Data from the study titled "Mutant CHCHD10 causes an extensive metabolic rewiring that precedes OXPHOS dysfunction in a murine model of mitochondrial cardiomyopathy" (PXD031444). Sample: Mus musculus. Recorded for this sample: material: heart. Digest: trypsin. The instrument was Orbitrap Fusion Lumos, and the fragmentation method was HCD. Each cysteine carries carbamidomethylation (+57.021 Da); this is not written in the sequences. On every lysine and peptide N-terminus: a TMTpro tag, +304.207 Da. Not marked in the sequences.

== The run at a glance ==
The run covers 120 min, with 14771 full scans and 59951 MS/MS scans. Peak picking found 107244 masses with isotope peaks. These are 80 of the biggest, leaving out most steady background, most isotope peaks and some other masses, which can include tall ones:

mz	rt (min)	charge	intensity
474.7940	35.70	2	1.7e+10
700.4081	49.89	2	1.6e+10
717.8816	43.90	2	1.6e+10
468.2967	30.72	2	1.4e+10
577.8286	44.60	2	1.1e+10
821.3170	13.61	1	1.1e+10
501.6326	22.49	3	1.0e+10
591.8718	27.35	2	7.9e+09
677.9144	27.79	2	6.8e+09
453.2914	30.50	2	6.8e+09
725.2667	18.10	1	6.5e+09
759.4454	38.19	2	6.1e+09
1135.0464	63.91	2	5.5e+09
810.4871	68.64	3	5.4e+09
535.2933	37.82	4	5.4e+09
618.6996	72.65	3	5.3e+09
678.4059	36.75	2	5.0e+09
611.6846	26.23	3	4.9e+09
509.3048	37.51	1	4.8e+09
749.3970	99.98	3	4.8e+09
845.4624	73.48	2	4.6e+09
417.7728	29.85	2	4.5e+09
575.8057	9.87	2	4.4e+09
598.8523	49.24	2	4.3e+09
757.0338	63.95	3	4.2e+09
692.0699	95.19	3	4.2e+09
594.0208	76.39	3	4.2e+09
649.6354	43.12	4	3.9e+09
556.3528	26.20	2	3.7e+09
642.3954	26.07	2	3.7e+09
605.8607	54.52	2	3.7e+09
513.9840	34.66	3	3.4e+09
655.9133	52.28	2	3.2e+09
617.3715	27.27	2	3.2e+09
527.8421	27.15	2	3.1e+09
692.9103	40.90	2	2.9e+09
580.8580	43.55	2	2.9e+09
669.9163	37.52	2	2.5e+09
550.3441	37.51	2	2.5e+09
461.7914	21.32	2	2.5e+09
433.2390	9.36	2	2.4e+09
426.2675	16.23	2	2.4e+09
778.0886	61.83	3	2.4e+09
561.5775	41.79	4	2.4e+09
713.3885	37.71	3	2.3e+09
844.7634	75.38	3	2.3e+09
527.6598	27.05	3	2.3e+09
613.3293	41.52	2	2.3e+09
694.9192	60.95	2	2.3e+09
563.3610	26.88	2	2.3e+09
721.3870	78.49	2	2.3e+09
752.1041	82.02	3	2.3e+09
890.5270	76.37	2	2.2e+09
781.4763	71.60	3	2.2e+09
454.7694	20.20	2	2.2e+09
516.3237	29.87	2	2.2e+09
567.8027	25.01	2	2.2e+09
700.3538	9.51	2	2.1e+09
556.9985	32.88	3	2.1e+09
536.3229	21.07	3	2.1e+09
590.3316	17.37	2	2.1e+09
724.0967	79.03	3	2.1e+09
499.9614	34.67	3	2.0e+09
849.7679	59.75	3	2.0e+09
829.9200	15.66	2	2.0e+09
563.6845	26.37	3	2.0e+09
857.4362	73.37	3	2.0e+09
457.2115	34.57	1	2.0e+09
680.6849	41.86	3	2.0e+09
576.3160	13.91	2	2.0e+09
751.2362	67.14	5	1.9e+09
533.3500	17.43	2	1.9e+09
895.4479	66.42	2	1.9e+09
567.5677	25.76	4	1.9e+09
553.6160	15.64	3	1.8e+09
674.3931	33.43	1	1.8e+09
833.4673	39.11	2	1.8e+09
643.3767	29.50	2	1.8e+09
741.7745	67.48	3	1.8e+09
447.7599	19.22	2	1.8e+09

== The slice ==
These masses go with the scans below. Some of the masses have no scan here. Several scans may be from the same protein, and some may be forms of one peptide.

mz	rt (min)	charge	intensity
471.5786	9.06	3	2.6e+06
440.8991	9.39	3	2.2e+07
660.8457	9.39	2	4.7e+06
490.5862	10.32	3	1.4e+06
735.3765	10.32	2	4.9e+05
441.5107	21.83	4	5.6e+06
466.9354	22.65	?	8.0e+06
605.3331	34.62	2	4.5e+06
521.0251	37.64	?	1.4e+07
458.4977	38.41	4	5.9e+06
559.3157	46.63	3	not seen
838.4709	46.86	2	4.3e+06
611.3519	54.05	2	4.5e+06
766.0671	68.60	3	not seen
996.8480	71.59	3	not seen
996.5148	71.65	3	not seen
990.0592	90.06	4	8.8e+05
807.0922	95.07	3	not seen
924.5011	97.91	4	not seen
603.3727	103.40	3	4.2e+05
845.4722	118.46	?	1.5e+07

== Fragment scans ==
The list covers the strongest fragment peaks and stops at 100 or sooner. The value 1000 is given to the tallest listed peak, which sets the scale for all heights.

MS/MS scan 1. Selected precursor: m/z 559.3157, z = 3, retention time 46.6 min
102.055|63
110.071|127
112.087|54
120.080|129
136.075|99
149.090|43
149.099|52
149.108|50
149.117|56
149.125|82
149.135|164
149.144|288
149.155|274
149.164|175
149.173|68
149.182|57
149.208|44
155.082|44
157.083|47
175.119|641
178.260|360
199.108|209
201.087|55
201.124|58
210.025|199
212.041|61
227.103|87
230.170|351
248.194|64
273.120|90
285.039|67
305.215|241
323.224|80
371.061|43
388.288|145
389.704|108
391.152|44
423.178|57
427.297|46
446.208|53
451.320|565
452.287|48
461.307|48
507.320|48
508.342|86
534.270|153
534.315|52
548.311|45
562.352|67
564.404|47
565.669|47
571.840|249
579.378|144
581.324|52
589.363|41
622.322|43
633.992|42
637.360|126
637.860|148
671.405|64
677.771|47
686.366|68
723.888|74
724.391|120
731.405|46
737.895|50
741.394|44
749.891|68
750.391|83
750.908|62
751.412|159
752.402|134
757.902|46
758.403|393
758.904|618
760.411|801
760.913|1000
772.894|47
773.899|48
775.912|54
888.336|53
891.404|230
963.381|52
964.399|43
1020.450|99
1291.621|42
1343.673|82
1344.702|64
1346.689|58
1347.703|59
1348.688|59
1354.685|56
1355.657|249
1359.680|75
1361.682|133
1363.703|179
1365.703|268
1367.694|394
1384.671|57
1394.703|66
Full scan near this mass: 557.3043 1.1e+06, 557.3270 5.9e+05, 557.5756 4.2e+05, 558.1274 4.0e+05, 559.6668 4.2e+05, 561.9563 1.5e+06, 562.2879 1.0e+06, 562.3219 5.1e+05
Fragment assignments: y1 at 175.119, y4 at 534.270, y6(2+) at 548.311, b1 at 452.287, b2 at 581.324, b3(2+) at 507.320, b4(2+) at 571.840, b5(2+) at 637.360, b7(2+) at 751.412, y2-NH3 at 273.120, imm. E at 102.055, imm. R-NH3 at 112.087, imm. F at 120.080, tag ion at 305.215, b5(2+)+i at 637.860
Leading candidate: FEKEMIDR [90%]
Source protein: 2,4-dienoyl-CoA reductase [(3E)-enoyl-CoA-producing], mitochondrial (Decr1, Q9CQ62)

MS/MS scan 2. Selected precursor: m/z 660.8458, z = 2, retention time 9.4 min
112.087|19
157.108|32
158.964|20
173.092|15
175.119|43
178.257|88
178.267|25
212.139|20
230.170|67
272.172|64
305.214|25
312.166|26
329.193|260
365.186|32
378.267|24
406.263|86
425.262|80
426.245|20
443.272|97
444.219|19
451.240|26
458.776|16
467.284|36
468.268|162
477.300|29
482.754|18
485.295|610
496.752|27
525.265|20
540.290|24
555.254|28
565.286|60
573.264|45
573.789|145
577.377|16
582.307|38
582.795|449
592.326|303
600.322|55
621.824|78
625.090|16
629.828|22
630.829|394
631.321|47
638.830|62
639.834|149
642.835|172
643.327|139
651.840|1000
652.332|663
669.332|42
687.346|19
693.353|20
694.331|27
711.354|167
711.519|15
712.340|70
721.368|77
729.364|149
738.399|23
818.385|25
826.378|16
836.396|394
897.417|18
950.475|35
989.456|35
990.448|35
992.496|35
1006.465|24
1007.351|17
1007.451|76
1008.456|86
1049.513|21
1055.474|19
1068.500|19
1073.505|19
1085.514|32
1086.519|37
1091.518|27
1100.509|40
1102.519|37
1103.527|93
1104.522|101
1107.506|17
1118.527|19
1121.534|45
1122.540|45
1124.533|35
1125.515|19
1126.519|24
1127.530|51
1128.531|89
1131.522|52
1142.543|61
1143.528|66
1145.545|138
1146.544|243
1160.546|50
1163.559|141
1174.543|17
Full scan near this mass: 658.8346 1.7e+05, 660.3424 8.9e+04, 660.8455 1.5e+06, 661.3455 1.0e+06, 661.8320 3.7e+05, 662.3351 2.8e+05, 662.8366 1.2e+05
Fragment assignments: y1 at 175.119, y2 at 272.172, y3 at 329.193, y4 at 485.295, y5 at 600.322, y6 at 729.364, y6(2+) at 365.186, b1 at 406.263, b2 at 477.300, b3 at 592.326, b4 at 721.368, b5 at 836.396, b6 at 992.496, b6(2+) at 496.752, b7 at 1049.513, b7(2+) at 525.265, b8(2+) at 573.789, y1-H2O at 157.108, y3-NH3 at 312.166, y4-H2O at 467.284, y4-NH3 at 468.268, y5-H2O at 582.307, y6-H2O at 711.354, y6-NH3 at 712.340, y7-H2O at 826.378, y8-H2O at 897.417, b5-H2O at 818.385, a1 at 378.267, prec-H2O(2+) at 651.840, prec-NH3(2+) at 652.332, imm. R-NH3 at 112.087, tag ion at 305.214
Leading candidate: TADEDRGPR [99%]
Source protein: Eukaryotic translation initiation factor 3 subunit A (Eif3a, P23116)

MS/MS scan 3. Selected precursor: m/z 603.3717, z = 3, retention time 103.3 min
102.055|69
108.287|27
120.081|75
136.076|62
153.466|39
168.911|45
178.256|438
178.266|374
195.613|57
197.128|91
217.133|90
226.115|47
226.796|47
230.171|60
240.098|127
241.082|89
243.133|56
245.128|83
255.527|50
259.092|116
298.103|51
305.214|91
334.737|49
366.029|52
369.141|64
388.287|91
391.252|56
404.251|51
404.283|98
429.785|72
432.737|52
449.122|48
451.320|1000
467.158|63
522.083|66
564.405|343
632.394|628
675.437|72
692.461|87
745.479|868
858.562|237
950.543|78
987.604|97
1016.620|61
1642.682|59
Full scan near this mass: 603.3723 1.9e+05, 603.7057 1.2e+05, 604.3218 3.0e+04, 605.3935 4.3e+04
Fragment assignments: y1 at 451.320, y2 at 564.405, y3 at 692.461, y5 at 950.543, b1 at 404.283, b3 at 632.394, b4 at 745.479, b5 at 858.562, b6 at 987.604, y3-NH3 at 675.437, internal EE-H2O at 241.082, internal IE at 243.133, internal EE at 259.092, imm. E at 102.055, tag ion at 305.214
Leading candidate: VLDIIEEQIK [99%]
Source protein: Apolipoprotein B-100 (Apob, E9Q414)

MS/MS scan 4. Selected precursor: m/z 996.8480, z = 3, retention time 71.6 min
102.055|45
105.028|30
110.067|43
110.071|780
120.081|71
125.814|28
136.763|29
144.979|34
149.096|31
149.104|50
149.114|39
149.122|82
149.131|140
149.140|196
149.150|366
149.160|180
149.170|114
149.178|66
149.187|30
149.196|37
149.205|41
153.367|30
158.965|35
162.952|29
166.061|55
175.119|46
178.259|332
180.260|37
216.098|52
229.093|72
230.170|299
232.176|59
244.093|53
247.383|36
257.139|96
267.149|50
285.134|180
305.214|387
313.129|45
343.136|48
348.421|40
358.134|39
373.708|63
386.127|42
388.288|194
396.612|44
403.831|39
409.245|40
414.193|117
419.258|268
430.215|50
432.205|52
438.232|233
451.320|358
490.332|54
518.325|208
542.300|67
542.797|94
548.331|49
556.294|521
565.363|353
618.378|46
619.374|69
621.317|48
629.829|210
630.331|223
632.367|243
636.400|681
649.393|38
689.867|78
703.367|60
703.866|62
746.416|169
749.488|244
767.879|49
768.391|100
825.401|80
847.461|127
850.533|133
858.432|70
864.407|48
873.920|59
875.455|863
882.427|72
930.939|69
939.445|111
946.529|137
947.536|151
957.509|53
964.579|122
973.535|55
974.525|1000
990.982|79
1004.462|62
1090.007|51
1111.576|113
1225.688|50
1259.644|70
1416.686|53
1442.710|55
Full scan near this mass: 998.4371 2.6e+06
Fragment assignments: y1 at 451.320, y2 at 565.363, y3 at 636.400, y4 at 749.488, y5 at 850.533, y6 at 964.579, y8 at 1225.688, b1 at 419.258, b2 at 518.325, b3 at 632.367, b4 at 746.416, b5 at 875.455, b6 at 974.525, b7 at 1111.576, b7(2+) at 556.294, b8(2+) at 629.829, b9(2+) at 703.367, b10(2+) at 767.879, b11(2+) at 825.401, b12(2+) at 882.427, b13(2+) at 939.445, y2-NH3 at 548.331, y3-NH3 at 619.374, y6-NH3 at 947.536, b5-NH3 at 858.432, b6-NH3 at 957.509, b8-NH3(2+) at 621.317, b12-NH3(2+) at 873.920, b13-NH3(2+) at 930.939, b14-NH3(2+) at 1004.462, a2 at 490.332, a5 at 847.461, a6 at 946.529, internal NT at 216.098, internal NN at 229.093, internal NE at 244.093, internal HF-CO at 257.139, internal HF at 285.134, internal NNE at 358.134, internal HFF at 432.205, imm. E at 102.055, imm. H at 110.071, imm. F at 120.081, tag ion at 305.214, b8(2+)+i at 630.331, b9(2+)+i at 703.866
Leading candidate: NVNNEVHFFEN[Deamidated]NNFNTIANK [75%]; alternatively NVNNEVHFFENN[Deamidated]NFNTIANK [15%]; alternatively NVNNEVHFFENNNFNTIANK as its M+1 isotope [5%]
Source protein: Eukaryotic translation initiation factor 2A (Eif2a, Q8BJW6)

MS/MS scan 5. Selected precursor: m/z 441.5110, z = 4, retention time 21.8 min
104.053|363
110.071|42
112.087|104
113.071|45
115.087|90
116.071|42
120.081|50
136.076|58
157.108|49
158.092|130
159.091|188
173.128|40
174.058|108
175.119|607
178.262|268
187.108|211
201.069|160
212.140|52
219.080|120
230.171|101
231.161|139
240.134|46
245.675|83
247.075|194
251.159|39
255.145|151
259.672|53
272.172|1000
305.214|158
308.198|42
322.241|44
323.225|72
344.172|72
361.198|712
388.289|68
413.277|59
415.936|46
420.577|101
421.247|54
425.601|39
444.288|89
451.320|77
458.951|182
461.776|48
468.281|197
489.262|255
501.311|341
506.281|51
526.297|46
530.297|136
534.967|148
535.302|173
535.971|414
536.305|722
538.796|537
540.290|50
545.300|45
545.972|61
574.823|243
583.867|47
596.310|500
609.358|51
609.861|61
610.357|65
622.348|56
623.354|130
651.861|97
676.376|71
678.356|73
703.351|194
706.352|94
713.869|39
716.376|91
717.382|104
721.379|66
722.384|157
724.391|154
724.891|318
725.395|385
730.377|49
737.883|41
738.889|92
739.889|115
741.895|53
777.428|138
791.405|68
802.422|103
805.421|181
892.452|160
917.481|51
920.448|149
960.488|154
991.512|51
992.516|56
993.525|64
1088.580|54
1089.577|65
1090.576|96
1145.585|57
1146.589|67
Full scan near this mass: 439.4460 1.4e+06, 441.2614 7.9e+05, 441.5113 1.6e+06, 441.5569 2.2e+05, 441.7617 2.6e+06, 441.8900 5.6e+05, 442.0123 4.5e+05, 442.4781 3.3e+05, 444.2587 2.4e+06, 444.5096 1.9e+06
Fragment assignments: y1 at 175.119, y2 at 361.198, y4(2+) at 461.776, y5(2+) at 526.297, y6(2+) at 574.823, y7(2+) at 623.354, y8(2+) at 651.861, b1(2+) at 231.161, b2(2+) at 259.672, b3(2+) at 308.198, b5(2+) at 421.247, b7(3+) at 468.281, y1-H2O at 157.108, y1-NH3 at 158.092, y2-NH3 at 344.172, b2-NH3 at 501.311, b2-NH3(2+) at 251.159, imm. R-NH3 at 112.087, imm. W at 159.091, tag ion at 305.214
Leading candidate: RGPPEKEWR [99%]
Source protein: Eukaryotic translation initiation factor 3 subunit A (Eif3a, P23116)

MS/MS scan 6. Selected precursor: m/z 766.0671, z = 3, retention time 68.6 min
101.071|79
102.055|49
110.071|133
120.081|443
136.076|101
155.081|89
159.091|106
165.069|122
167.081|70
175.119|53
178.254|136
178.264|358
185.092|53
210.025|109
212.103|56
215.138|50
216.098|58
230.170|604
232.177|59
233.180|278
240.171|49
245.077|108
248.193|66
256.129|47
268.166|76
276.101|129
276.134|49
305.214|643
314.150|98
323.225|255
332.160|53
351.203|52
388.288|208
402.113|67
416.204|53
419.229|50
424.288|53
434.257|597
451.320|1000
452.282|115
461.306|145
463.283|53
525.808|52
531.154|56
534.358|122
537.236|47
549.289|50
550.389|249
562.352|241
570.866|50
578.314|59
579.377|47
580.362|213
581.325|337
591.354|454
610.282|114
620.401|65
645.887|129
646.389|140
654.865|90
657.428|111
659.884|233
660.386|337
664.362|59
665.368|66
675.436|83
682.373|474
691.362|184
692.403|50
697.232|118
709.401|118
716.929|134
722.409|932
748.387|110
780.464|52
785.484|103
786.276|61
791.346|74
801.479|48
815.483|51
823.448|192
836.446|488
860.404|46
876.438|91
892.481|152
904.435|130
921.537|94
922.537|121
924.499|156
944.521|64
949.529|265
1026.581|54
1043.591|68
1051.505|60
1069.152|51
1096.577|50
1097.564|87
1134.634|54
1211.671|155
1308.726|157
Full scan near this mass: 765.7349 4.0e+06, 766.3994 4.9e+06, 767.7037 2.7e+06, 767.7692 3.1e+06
Fragment assignments: y1 at 451.320, y2 at 580.362, y3 at 709.401, y4 at 823.448, y5 at 924.499, b1 at 452.282, b2 at 581.325, b3 at 682.373, b5 at 836.446, b6 at 949.529, y2-H2O at 562.352, b3-H2O at 664.362, a1 at 424.288, a6 at 921.537, internal TPG at 256.129, internal PGI at 268.166, imm. Q at 101.071, imm. E at 102.055, imm. F at 120.081, tag ion at 305.214, b3-H2O+i at 665.368, a6+i at 922.537
Leading candidate: FETPGIM[Oxidation]QFTNEEK as its M+1 isotope [90%]
Source protein: 2-oxoglutarate dehydrogenase complex component E1 (Ogdh, Q60597)

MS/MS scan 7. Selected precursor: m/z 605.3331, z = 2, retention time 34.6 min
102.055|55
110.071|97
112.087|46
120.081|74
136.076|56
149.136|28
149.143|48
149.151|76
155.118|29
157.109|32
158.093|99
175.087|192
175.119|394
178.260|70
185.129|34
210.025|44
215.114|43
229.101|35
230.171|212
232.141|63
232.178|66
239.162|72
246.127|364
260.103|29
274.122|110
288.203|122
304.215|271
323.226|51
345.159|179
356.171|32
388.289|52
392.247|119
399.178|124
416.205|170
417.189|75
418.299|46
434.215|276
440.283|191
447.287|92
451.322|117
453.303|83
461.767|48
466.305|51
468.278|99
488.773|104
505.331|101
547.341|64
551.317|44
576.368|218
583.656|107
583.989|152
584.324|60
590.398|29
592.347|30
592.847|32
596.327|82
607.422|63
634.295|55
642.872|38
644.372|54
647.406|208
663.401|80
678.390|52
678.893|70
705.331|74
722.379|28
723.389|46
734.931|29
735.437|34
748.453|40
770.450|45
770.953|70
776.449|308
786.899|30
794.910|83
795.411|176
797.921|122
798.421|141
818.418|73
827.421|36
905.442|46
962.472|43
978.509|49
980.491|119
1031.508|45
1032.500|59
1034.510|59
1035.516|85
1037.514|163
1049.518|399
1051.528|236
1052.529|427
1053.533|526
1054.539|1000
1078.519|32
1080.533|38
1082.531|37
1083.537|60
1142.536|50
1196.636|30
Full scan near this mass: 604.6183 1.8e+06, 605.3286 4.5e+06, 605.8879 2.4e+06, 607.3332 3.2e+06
Fragment assignments: y1 at 175.119, y2 at 232.141, y3 at 434.215, y5 at 634.295, y6 at 705.331, y7 at 818.418, b1 at 392.247, b2 at 505.331, b3 at 576.368, b4 at 647.406, b5 at 776.449, y1-H2O at 157.109, y1-NH3 at 158.093, y2-NH3 at 215.114, y3-H2O at 416.205, y3-NH3 at 417.189, a5 at 748.453, prec-H2O(2+) at 596.327, imm. E at 102.055, imm. R-NH3 at 112.087
Leading candidate: SLAAEW[Oxidation]GR [90%]
Source protein: 2,4-dienoyl-CoA reductase [(3E)-enoyl-CoA-producing], mitochondrial (Decr1, Q9CQ62)

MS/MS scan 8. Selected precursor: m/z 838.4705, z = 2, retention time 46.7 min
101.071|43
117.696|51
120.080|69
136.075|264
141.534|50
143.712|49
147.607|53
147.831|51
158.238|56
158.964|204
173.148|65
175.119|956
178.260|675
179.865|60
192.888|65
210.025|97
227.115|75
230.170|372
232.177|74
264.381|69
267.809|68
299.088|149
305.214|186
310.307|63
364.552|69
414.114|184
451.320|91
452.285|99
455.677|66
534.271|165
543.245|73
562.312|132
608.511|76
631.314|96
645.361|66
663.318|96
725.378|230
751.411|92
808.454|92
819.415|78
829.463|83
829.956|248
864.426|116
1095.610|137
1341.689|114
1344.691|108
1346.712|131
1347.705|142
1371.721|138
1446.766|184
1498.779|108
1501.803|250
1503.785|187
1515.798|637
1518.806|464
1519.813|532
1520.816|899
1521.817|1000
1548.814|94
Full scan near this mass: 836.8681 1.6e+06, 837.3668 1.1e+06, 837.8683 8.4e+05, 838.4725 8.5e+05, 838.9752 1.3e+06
The same neutral mass as scan 1, in a different charge state and at about the same time. Recurring here: scan 1's b1, b7(2+), y1 and y4.
Fragment assignments: y1 at 175.119, y4 at 534.271, y5 at 663.318, y6 at 1095.610, b1 at 452.285, b7 at 1501.803, b7(2+) at 751.411, prec-H2O(2+) at 829.463, prec-NH3(2+) at 829.956, imm. F at 120.080, tag ion at 305.214
Leading candidate: FEKEMIDR [98%]
Source protein: 2,4-dienoyl-CoA reductase [(3E)-enoyl-CoA-producing], mitochondrial (Decr1, Q9CQ62)

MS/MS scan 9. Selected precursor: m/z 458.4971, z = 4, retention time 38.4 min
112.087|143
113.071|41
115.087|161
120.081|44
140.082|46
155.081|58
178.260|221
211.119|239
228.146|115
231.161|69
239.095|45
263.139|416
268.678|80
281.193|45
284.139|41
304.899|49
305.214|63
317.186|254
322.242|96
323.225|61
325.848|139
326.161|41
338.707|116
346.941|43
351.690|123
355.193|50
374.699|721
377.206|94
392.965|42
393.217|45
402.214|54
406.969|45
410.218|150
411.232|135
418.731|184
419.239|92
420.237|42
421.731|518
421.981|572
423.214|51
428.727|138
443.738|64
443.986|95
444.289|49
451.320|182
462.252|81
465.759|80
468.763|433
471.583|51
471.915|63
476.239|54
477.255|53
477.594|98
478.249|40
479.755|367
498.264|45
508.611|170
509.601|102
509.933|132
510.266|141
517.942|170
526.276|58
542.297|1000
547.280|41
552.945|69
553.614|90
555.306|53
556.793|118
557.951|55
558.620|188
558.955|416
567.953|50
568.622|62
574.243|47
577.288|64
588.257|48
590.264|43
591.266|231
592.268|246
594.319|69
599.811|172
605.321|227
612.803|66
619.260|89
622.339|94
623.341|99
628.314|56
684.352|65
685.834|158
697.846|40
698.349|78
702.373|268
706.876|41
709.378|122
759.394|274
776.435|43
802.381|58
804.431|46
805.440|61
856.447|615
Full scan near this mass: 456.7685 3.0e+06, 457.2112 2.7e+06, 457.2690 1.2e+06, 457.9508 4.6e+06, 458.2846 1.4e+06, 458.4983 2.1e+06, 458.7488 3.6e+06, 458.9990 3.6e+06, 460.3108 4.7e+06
Fragment assignments: y2 at 263.139, y3 at 419.239, y4 at 605.321, y5 at 702.373, y5(2+) at 351.690, y6 at 759.394, y7 at 856.447, y7(2+) at 428.727, y9(2+) at 542.297, y10(2+) at 599.811, y12(2+) at 685.834, b1(2+) at 231.161, b3(2+) at 317.186, b4(2+) at 374.699, b5(2+) at 410.218, b6(3+) at 325.848, b8(3+) at 377.206, b10(2+) at 706.876, b10(3+) at 471.583, y3-NH3 at 402.214, y8-NH3(2+) at 498.264, b6-NH3(2+) at 479.755, b8-NH3(2+) at 556.793, internal PG at 155.081, internal AR at 228.146, internal PW at 284.139, internal PGPWR at 594.319, imm. R-NH3 at 112.087, imm. F at 120.081, tag ion at 305.214, b10(3+)+i at 471.915
Leading candidate: RGDDARPGPWRPF [99%]
Source protein: Eukaryotic translation initiation factor 3 subunit A (Eif3a, P23116)

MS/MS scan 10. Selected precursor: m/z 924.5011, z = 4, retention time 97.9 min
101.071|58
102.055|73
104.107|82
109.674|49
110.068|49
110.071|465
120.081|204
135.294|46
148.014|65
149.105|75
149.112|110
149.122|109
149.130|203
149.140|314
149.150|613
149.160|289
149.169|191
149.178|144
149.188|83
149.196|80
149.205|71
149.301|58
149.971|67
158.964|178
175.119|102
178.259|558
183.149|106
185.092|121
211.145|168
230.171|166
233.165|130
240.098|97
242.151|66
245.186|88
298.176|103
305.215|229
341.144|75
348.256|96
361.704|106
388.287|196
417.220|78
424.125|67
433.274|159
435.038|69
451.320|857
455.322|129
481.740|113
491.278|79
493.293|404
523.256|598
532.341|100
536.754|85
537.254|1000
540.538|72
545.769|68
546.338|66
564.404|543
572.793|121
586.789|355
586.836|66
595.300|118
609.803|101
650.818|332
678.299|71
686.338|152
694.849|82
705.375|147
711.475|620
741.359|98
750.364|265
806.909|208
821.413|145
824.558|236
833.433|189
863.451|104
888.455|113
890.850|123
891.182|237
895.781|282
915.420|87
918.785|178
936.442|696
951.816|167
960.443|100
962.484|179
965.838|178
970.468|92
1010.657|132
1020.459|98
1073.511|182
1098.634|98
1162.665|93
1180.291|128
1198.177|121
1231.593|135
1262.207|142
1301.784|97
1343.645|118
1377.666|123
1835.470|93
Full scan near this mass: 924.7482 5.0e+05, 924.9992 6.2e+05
Fragment assignments: y1 at 451.320, y2 at 564.404, y3 at 711.475, y4 at 824.558, y6 at 1010.657, y16(2+) at 1098.634, y17(2+) at 1162.665, y18(2+) at 1198.177, y19(2+) at 1262.207, b1 at 433.274, b2 at 532.341, b4 at 821.413, b5 at 936.442, b6(2+) at 537.254, b7(2+) at 586.789, b8(2+) at 650.818, b9(2+) at 686.338, b10(2+) at 750.364, b11(2+) at 806.909, b12(2+) at 863.451, b20(3+) at 895.781, b10-H2O(2+) at 741.359, internal LP-CO at 183.149, internal LP at 211.145, internal QI at 242.151, imm. Q at 101.071, imm. E at 102.055, imm. H at 110.071, imm. F at 120.081, tag ion at 305.215
Leading candidate: QVCEDHVQAQILPFREDSLDSVLFLK [99%]
Source protein: Cullin-4A (Cul4a, Q3TCH7)

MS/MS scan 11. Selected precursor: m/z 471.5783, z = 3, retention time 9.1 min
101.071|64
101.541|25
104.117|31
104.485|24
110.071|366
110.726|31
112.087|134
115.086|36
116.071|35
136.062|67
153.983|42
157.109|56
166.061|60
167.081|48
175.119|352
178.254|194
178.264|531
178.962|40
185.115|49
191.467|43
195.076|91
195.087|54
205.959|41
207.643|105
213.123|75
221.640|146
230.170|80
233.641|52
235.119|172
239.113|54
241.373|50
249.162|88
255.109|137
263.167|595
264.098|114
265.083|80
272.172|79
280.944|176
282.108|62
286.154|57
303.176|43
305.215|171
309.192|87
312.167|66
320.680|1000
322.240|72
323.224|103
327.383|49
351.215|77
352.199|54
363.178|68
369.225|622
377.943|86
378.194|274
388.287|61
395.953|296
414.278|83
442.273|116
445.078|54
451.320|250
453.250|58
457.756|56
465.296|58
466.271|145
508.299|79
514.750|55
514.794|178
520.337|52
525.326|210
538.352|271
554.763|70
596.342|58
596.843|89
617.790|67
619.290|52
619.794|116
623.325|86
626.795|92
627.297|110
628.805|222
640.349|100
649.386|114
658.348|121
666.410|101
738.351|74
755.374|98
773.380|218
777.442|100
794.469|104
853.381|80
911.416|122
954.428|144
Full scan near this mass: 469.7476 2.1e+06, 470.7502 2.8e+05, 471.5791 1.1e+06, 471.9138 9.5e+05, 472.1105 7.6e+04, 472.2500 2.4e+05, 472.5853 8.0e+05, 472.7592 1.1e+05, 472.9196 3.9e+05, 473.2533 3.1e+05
Fragment assignments: y1 at 175.119, y2 at 272.172, y3 at 369.225, y3(2+) at 185.115, y4 at 525.326, y4(2+) at 263.167, y5 at 640.349, y5(2+) at 320.680, y6 at 755.374, y6(2+) at 378.194, b1 at 442.273, b1(2+) at 221.640, b3 at 658.348, b4 at 773.380, y1-H2O at 157.109, y3-H2O at 351.215, y3-NH3 at 352.199, y4-NH3 at 508.299, y5-NH3 at 623.325, y5-NH3(2+) at 312.167, y6-NH3 at 738.351, y7-NH3 at 853.381, y8-NH3 at 954.428, a1 at 414.278, imm. H at 110.071, imm. R-NH3 at 112.087, tag ion at 305.215
Leading candidate: HTDDDRPPR [99%]
Source protein: Eukaryotic translation initiation factor 3 subunit A (Eif3a, P23116)

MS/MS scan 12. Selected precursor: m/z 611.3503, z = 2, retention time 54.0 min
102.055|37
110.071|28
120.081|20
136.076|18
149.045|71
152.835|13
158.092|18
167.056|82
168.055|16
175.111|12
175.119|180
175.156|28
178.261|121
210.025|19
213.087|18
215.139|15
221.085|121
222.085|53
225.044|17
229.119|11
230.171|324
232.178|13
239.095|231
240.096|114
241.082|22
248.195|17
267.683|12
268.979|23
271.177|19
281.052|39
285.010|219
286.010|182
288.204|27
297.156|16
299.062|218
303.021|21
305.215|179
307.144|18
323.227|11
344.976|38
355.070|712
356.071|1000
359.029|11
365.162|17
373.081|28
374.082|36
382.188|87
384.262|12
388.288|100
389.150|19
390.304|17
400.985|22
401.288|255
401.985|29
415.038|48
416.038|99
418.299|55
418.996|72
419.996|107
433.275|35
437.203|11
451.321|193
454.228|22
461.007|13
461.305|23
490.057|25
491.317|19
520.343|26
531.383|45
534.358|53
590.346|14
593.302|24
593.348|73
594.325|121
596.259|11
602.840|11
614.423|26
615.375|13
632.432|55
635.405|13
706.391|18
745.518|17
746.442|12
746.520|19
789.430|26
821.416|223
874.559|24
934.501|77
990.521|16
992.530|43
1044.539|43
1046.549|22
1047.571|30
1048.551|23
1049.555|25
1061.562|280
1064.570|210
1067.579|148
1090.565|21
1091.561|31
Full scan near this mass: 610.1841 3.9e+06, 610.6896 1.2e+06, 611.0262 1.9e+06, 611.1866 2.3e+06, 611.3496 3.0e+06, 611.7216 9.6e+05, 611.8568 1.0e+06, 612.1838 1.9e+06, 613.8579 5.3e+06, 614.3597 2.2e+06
Fragment assignments: y1 at 175.119, y2 at 288.204, y3 at 401.288, y6 at 789.430, b1 at 433.275, b2 at 593.302, b3 at 706.391, b4 at 821.416, b5 at 934.501, y1-NH3 at 158.092, y2-NH3 at 271.177, y3-NH3 at 384.262, prec-NH3(2+) at 602.840, tag ion at 305.215
Leading candidate: QCLDLLR [90%]
Source protein: Eukaryotic translation initiation factor 3 subunit A (Eif3a, P23116)

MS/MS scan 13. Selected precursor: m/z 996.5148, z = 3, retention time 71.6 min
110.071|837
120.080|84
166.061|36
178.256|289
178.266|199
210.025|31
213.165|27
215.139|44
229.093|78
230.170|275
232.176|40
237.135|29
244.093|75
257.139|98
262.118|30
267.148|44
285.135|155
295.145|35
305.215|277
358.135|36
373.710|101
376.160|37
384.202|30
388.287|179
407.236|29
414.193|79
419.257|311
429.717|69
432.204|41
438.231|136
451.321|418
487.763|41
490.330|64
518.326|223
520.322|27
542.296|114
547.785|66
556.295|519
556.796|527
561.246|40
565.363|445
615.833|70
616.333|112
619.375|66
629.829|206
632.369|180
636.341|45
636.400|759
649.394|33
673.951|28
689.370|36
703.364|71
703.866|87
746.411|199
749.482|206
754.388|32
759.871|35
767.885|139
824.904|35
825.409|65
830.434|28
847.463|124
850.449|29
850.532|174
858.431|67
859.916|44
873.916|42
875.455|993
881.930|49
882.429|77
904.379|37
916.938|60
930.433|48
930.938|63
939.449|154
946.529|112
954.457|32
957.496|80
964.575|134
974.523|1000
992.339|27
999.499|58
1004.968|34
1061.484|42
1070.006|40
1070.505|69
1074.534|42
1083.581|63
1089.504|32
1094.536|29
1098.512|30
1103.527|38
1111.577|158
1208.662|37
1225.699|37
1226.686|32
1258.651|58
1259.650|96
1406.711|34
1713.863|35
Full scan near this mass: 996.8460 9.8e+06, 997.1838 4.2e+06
Fragment assignments: y1 at 451.321, y2 at 565.363, y3 at 636.400, y4 at 749.482, y5 at 850.532, y6 at 964.575, b1 at 419.257, b2 at 518.326, b3 at 632.369, b4 at 746.411, b5 at 875.455, b6 at 974.523, b7 at 1111.577, b7(2+) at 556.295, b8 at 1258.651, b8(2+) at 629.829, b9(2+) at 703.364, b10(2+) at 767.885, b11(2+) at 824.904, b12(2+) at 881.930, y3-NH3 at 619.375, y8-NH3 at 1208.662, b5-NH3 at 858.431, b6-NH3 at 957.496, b7-NH3(2+) at 547.785, b13-NH3(2+) at 930.433, a2 at 490.330, a5 at 847.463, a6 at 946.529, a7 at 1083.581, internal TI at 215.139, internal NN at 229.093, internal VH at 237.135, internal NE at 244.093, internal HF-CO at 257.139, internal NF at 262.118, internal FF-CO at 267.148, internal HF at 285.135, internal FF at 295.145, internal NNE at 358.135, internal NNF at 376.160, internal VHF at 384.202, internal HFF at 432.204, internal HFFE at 561.246, imm. H at 110.071, imm. F at 120.080, tag ion at 305.215, b7(2+)+i at 556.796, b9(2+)+i at 703.866, b11(2+)+i at 825.409, b12(2+)+i at 882.429, b13-NH3(2+)+i at 930.938
Leading candidate: NVNNEVHFFENNNFNTIANK [99%]
Source protein: Eukaryotic translation initiation factor 2A (Eif2a, Q8BJW6)

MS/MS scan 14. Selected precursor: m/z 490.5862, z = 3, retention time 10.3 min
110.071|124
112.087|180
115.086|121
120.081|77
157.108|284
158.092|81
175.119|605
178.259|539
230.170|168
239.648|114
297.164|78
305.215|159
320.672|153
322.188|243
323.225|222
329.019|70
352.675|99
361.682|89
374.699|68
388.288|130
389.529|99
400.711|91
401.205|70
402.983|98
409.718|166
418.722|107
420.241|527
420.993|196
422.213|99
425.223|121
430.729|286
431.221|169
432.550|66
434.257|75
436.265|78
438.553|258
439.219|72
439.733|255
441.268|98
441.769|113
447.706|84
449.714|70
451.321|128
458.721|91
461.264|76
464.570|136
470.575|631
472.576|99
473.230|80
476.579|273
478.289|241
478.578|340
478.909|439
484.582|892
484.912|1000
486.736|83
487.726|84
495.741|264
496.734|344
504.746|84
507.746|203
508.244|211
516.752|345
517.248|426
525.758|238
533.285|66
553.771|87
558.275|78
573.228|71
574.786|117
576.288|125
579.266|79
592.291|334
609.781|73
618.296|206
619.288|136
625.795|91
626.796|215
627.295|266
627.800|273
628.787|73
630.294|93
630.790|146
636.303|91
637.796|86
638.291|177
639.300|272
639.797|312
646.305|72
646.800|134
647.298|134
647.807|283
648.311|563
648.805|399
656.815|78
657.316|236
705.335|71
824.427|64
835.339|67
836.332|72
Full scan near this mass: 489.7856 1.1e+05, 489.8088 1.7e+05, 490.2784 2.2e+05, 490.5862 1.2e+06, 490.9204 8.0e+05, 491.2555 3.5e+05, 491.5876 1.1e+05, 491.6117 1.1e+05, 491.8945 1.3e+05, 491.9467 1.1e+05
Fragment assignments: y1 at 175.119, y2 at 322.188, y3 at 478.289, y3(2+) at 239.648, y4(2+) at 297.164, y5(2+) at 361.682, y6(2+) at 439.733, y8(2+) at 525.758, b1 at 420.241, b3 at 592.291, b4(2+) at 374.699, b5(2+) at 439.219, b6(2+) at 496.734, b7(2+) at 574.786, y1-H2O at 157.108, y1-NH3 at 158.092, y3-NH3 at 461.264, y4-NH3 at 576.288, y5-NH3 at 705.335, y5-H2O(2+) at 352.675, y6-H2O(2+) at 430.729, y6-NH3(2+) at 431.221, y8-H2O(2+) at 516.752, y8-NH3(2+) at 517.248, b6-H2O(2+) at 487.726, prec-H2O(3+) at 484.582, prec-NH3(3+) at 484.912, imm. R-NH3 at 112.087, imm. F at 120.081, tag ion at 305.215
Leading candidate: DGDREDRFR [99%]
Source protein: Eukaryotic translation initiation factor 3 subunit A (Eif3a, P23116)

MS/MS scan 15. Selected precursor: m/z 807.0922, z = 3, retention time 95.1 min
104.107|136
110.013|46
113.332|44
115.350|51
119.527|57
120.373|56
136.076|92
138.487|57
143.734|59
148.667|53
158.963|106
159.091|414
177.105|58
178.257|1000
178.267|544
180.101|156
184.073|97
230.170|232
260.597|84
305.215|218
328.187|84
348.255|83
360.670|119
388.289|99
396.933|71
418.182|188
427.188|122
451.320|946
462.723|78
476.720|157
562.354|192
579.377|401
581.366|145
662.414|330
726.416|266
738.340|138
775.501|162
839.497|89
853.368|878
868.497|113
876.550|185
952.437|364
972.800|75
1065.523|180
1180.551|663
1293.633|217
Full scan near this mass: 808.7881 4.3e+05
Fragment assignments: y1 at 451.320, y2 at 579.377, y3 at 726.416, y4 at 839.497, b4 at 738.340, b5 at 853.368, b6 at 952.437, b7 at 1065.523, b8 at 1180.551, b9 at 1293.633, y2-NH3 at 562.354, y3-CH4SO at 662.414, y4-CH4SO at 775.501, y5-CH4SO at 876.550, internal DVL at 328.187, imm. W at 159.091, tag ion at 305.215
Leading candidate: DCGTDVLDLWTLM[Oxidation]QK [99%]
Source protein: Isoamyl acetate-hydrolyzing esterase 1 homolog (Iah1, Q9DB29)

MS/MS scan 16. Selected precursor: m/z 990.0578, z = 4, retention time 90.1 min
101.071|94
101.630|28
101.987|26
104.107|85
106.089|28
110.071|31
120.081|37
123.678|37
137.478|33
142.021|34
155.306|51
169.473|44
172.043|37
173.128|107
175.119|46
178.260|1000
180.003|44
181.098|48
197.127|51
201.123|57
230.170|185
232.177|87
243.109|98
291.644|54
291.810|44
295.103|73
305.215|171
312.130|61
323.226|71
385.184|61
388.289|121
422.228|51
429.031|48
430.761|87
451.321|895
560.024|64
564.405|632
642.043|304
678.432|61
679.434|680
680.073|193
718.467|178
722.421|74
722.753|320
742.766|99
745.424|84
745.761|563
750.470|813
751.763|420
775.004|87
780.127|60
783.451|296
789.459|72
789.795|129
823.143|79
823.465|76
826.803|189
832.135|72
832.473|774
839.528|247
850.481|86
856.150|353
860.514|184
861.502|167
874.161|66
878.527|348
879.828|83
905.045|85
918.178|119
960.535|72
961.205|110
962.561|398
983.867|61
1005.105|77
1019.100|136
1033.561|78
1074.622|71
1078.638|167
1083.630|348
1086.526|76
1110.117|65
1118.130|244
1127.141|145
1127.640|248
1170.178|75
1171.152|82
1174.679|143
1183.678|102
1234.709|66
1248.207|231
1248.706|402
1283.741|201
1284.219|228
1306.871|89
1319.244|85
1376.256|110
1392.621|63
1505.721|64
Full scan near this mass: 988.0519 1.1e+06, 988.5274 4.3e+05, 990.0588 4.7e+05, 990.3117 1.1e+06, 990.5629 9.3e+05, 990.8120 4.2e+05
Fragment assignments: y1 at 451.321, y2 at 564.405, y3 at 679.434, y4 at 750.470, y5 at 878.527, y7 at 1078.638, b3 at 1306.871, b4(2+) at 718.467, b5(2+) at 775.004, b6(2+) at 839.528, b6(3+) at 560.024, b7(2+) at 905.045, b8(2+) at 962.561, b8(3+) at 642.043, b9(2+) at 1019.100, b10(2+) at 1083.630, b10(3+) at 722.753, b11(2+) at 1127.141, b11(3+) at 751.763, b12(2+) at 1183.678, b12(3+) at 789.459, b13(2+) at 1248.207, b13(3+) at 832.473, b14(2+) at 1283.741, b14(3+) at 856.150, b15(2+) at 1319.244, b15(3+) at 879.828, b16(2+) at 1376.256, b17(3+) at 960.535, y5-H2O at 860.514, y5-NH3 at 861.502, y5-H2O(2+) at 430.761, b10-H2O(2+) at 1074.622, b11-H2O(2+) at 1118.130, b12-H2O(2+) at 1174.679, internal SL-CO at 173.128, internal SL at 201.123, internal NQ at 243.109, internal AANQ at 385.184, imm. Q at 101.071, imm. H at 110.071, tag ion at 305.215, b12(3+)+i at 789.795, b11(2+)+i at 1127.640, b13(2+)+i at 1248.706
Leading candidate: KKHELEMDLESLEAANQSLQADLK [99%]
Source protein: Unconventional myosin-XVIIIa (Myo18a, Q9JMH9)

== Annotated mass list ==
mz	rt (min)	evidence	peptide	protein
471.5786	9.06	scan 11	HTDDDRPPR	Eif3a
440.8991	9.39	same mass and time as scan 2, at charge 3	TADEDRGPR	Eif3a
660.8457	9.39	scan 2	TADEDRGPR	Eif3a
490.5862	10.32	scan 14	DGDREDRFR	Eif3a
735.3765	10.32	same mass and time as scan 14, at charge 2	DGDREDRFR	Eif3a
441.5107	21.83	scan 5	RGPPEKEWR	Eif3a
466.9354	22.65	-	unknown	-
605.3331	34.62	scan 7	SLAAEW[Oxidation]GR	Decr1
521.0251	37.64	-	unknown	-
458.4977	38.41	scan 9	RGDDARPGPWRPF	Eif3a
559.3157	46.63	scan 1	FEKEMIDR	Decr1
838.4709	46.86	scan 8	FEKEMIDR	Decr1
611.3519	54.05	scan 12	QCLDLLR	Eif3a
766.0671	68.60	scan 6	FETPGIM[Oxidation]QFTNEEK as its M+1 isotope	Ogdh
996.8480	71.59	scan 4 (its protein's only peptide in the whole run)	NVNNEVHFFEN[Deamidated]NNFNTIANK (modification uncertain)	Eif2a (rests on one peptide)
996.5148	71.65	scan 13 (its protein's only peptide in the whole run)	NVNNEVHFFENNNFNTIANK	Eif2a (rests on one peptide)
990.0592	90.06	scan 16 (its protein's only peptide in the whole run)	KKHELEMDLESLEAANQSLQADLK	Myo18a (rests on one peptide)
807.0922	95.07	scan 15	DCGTDVLDLWTLM[Oxidation]QK	Iah1
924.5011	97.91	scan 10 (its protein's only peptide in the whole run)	QVCEDHVQAQILPFREDSLDSVLFLK	Cul4a (rests on one peptide)
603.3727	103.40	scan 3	VLDIIEEQIK	Apob
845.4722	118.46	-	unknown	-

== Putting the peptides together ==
- Scans 1, 7 and 8: 2 peptides of 2,4-dienoyl-CoA reductase [(3E)-enoyl-CoA-producing], mitochondrial (Decr1, Q9CQ62). These scans cover residues 223-230 and 258-265 of its 335 residues.
- Scans 2, 5, 9, 11, 12 and 14: 6 peptides of Eukaryotic translation initiation factor 3 subunit A (Eif3a, P23116). These scans cover residues 159-165, 911-919, 1011-1019, 1031-1039, 1121-1133 and 1193-1201 of its 1344 residues.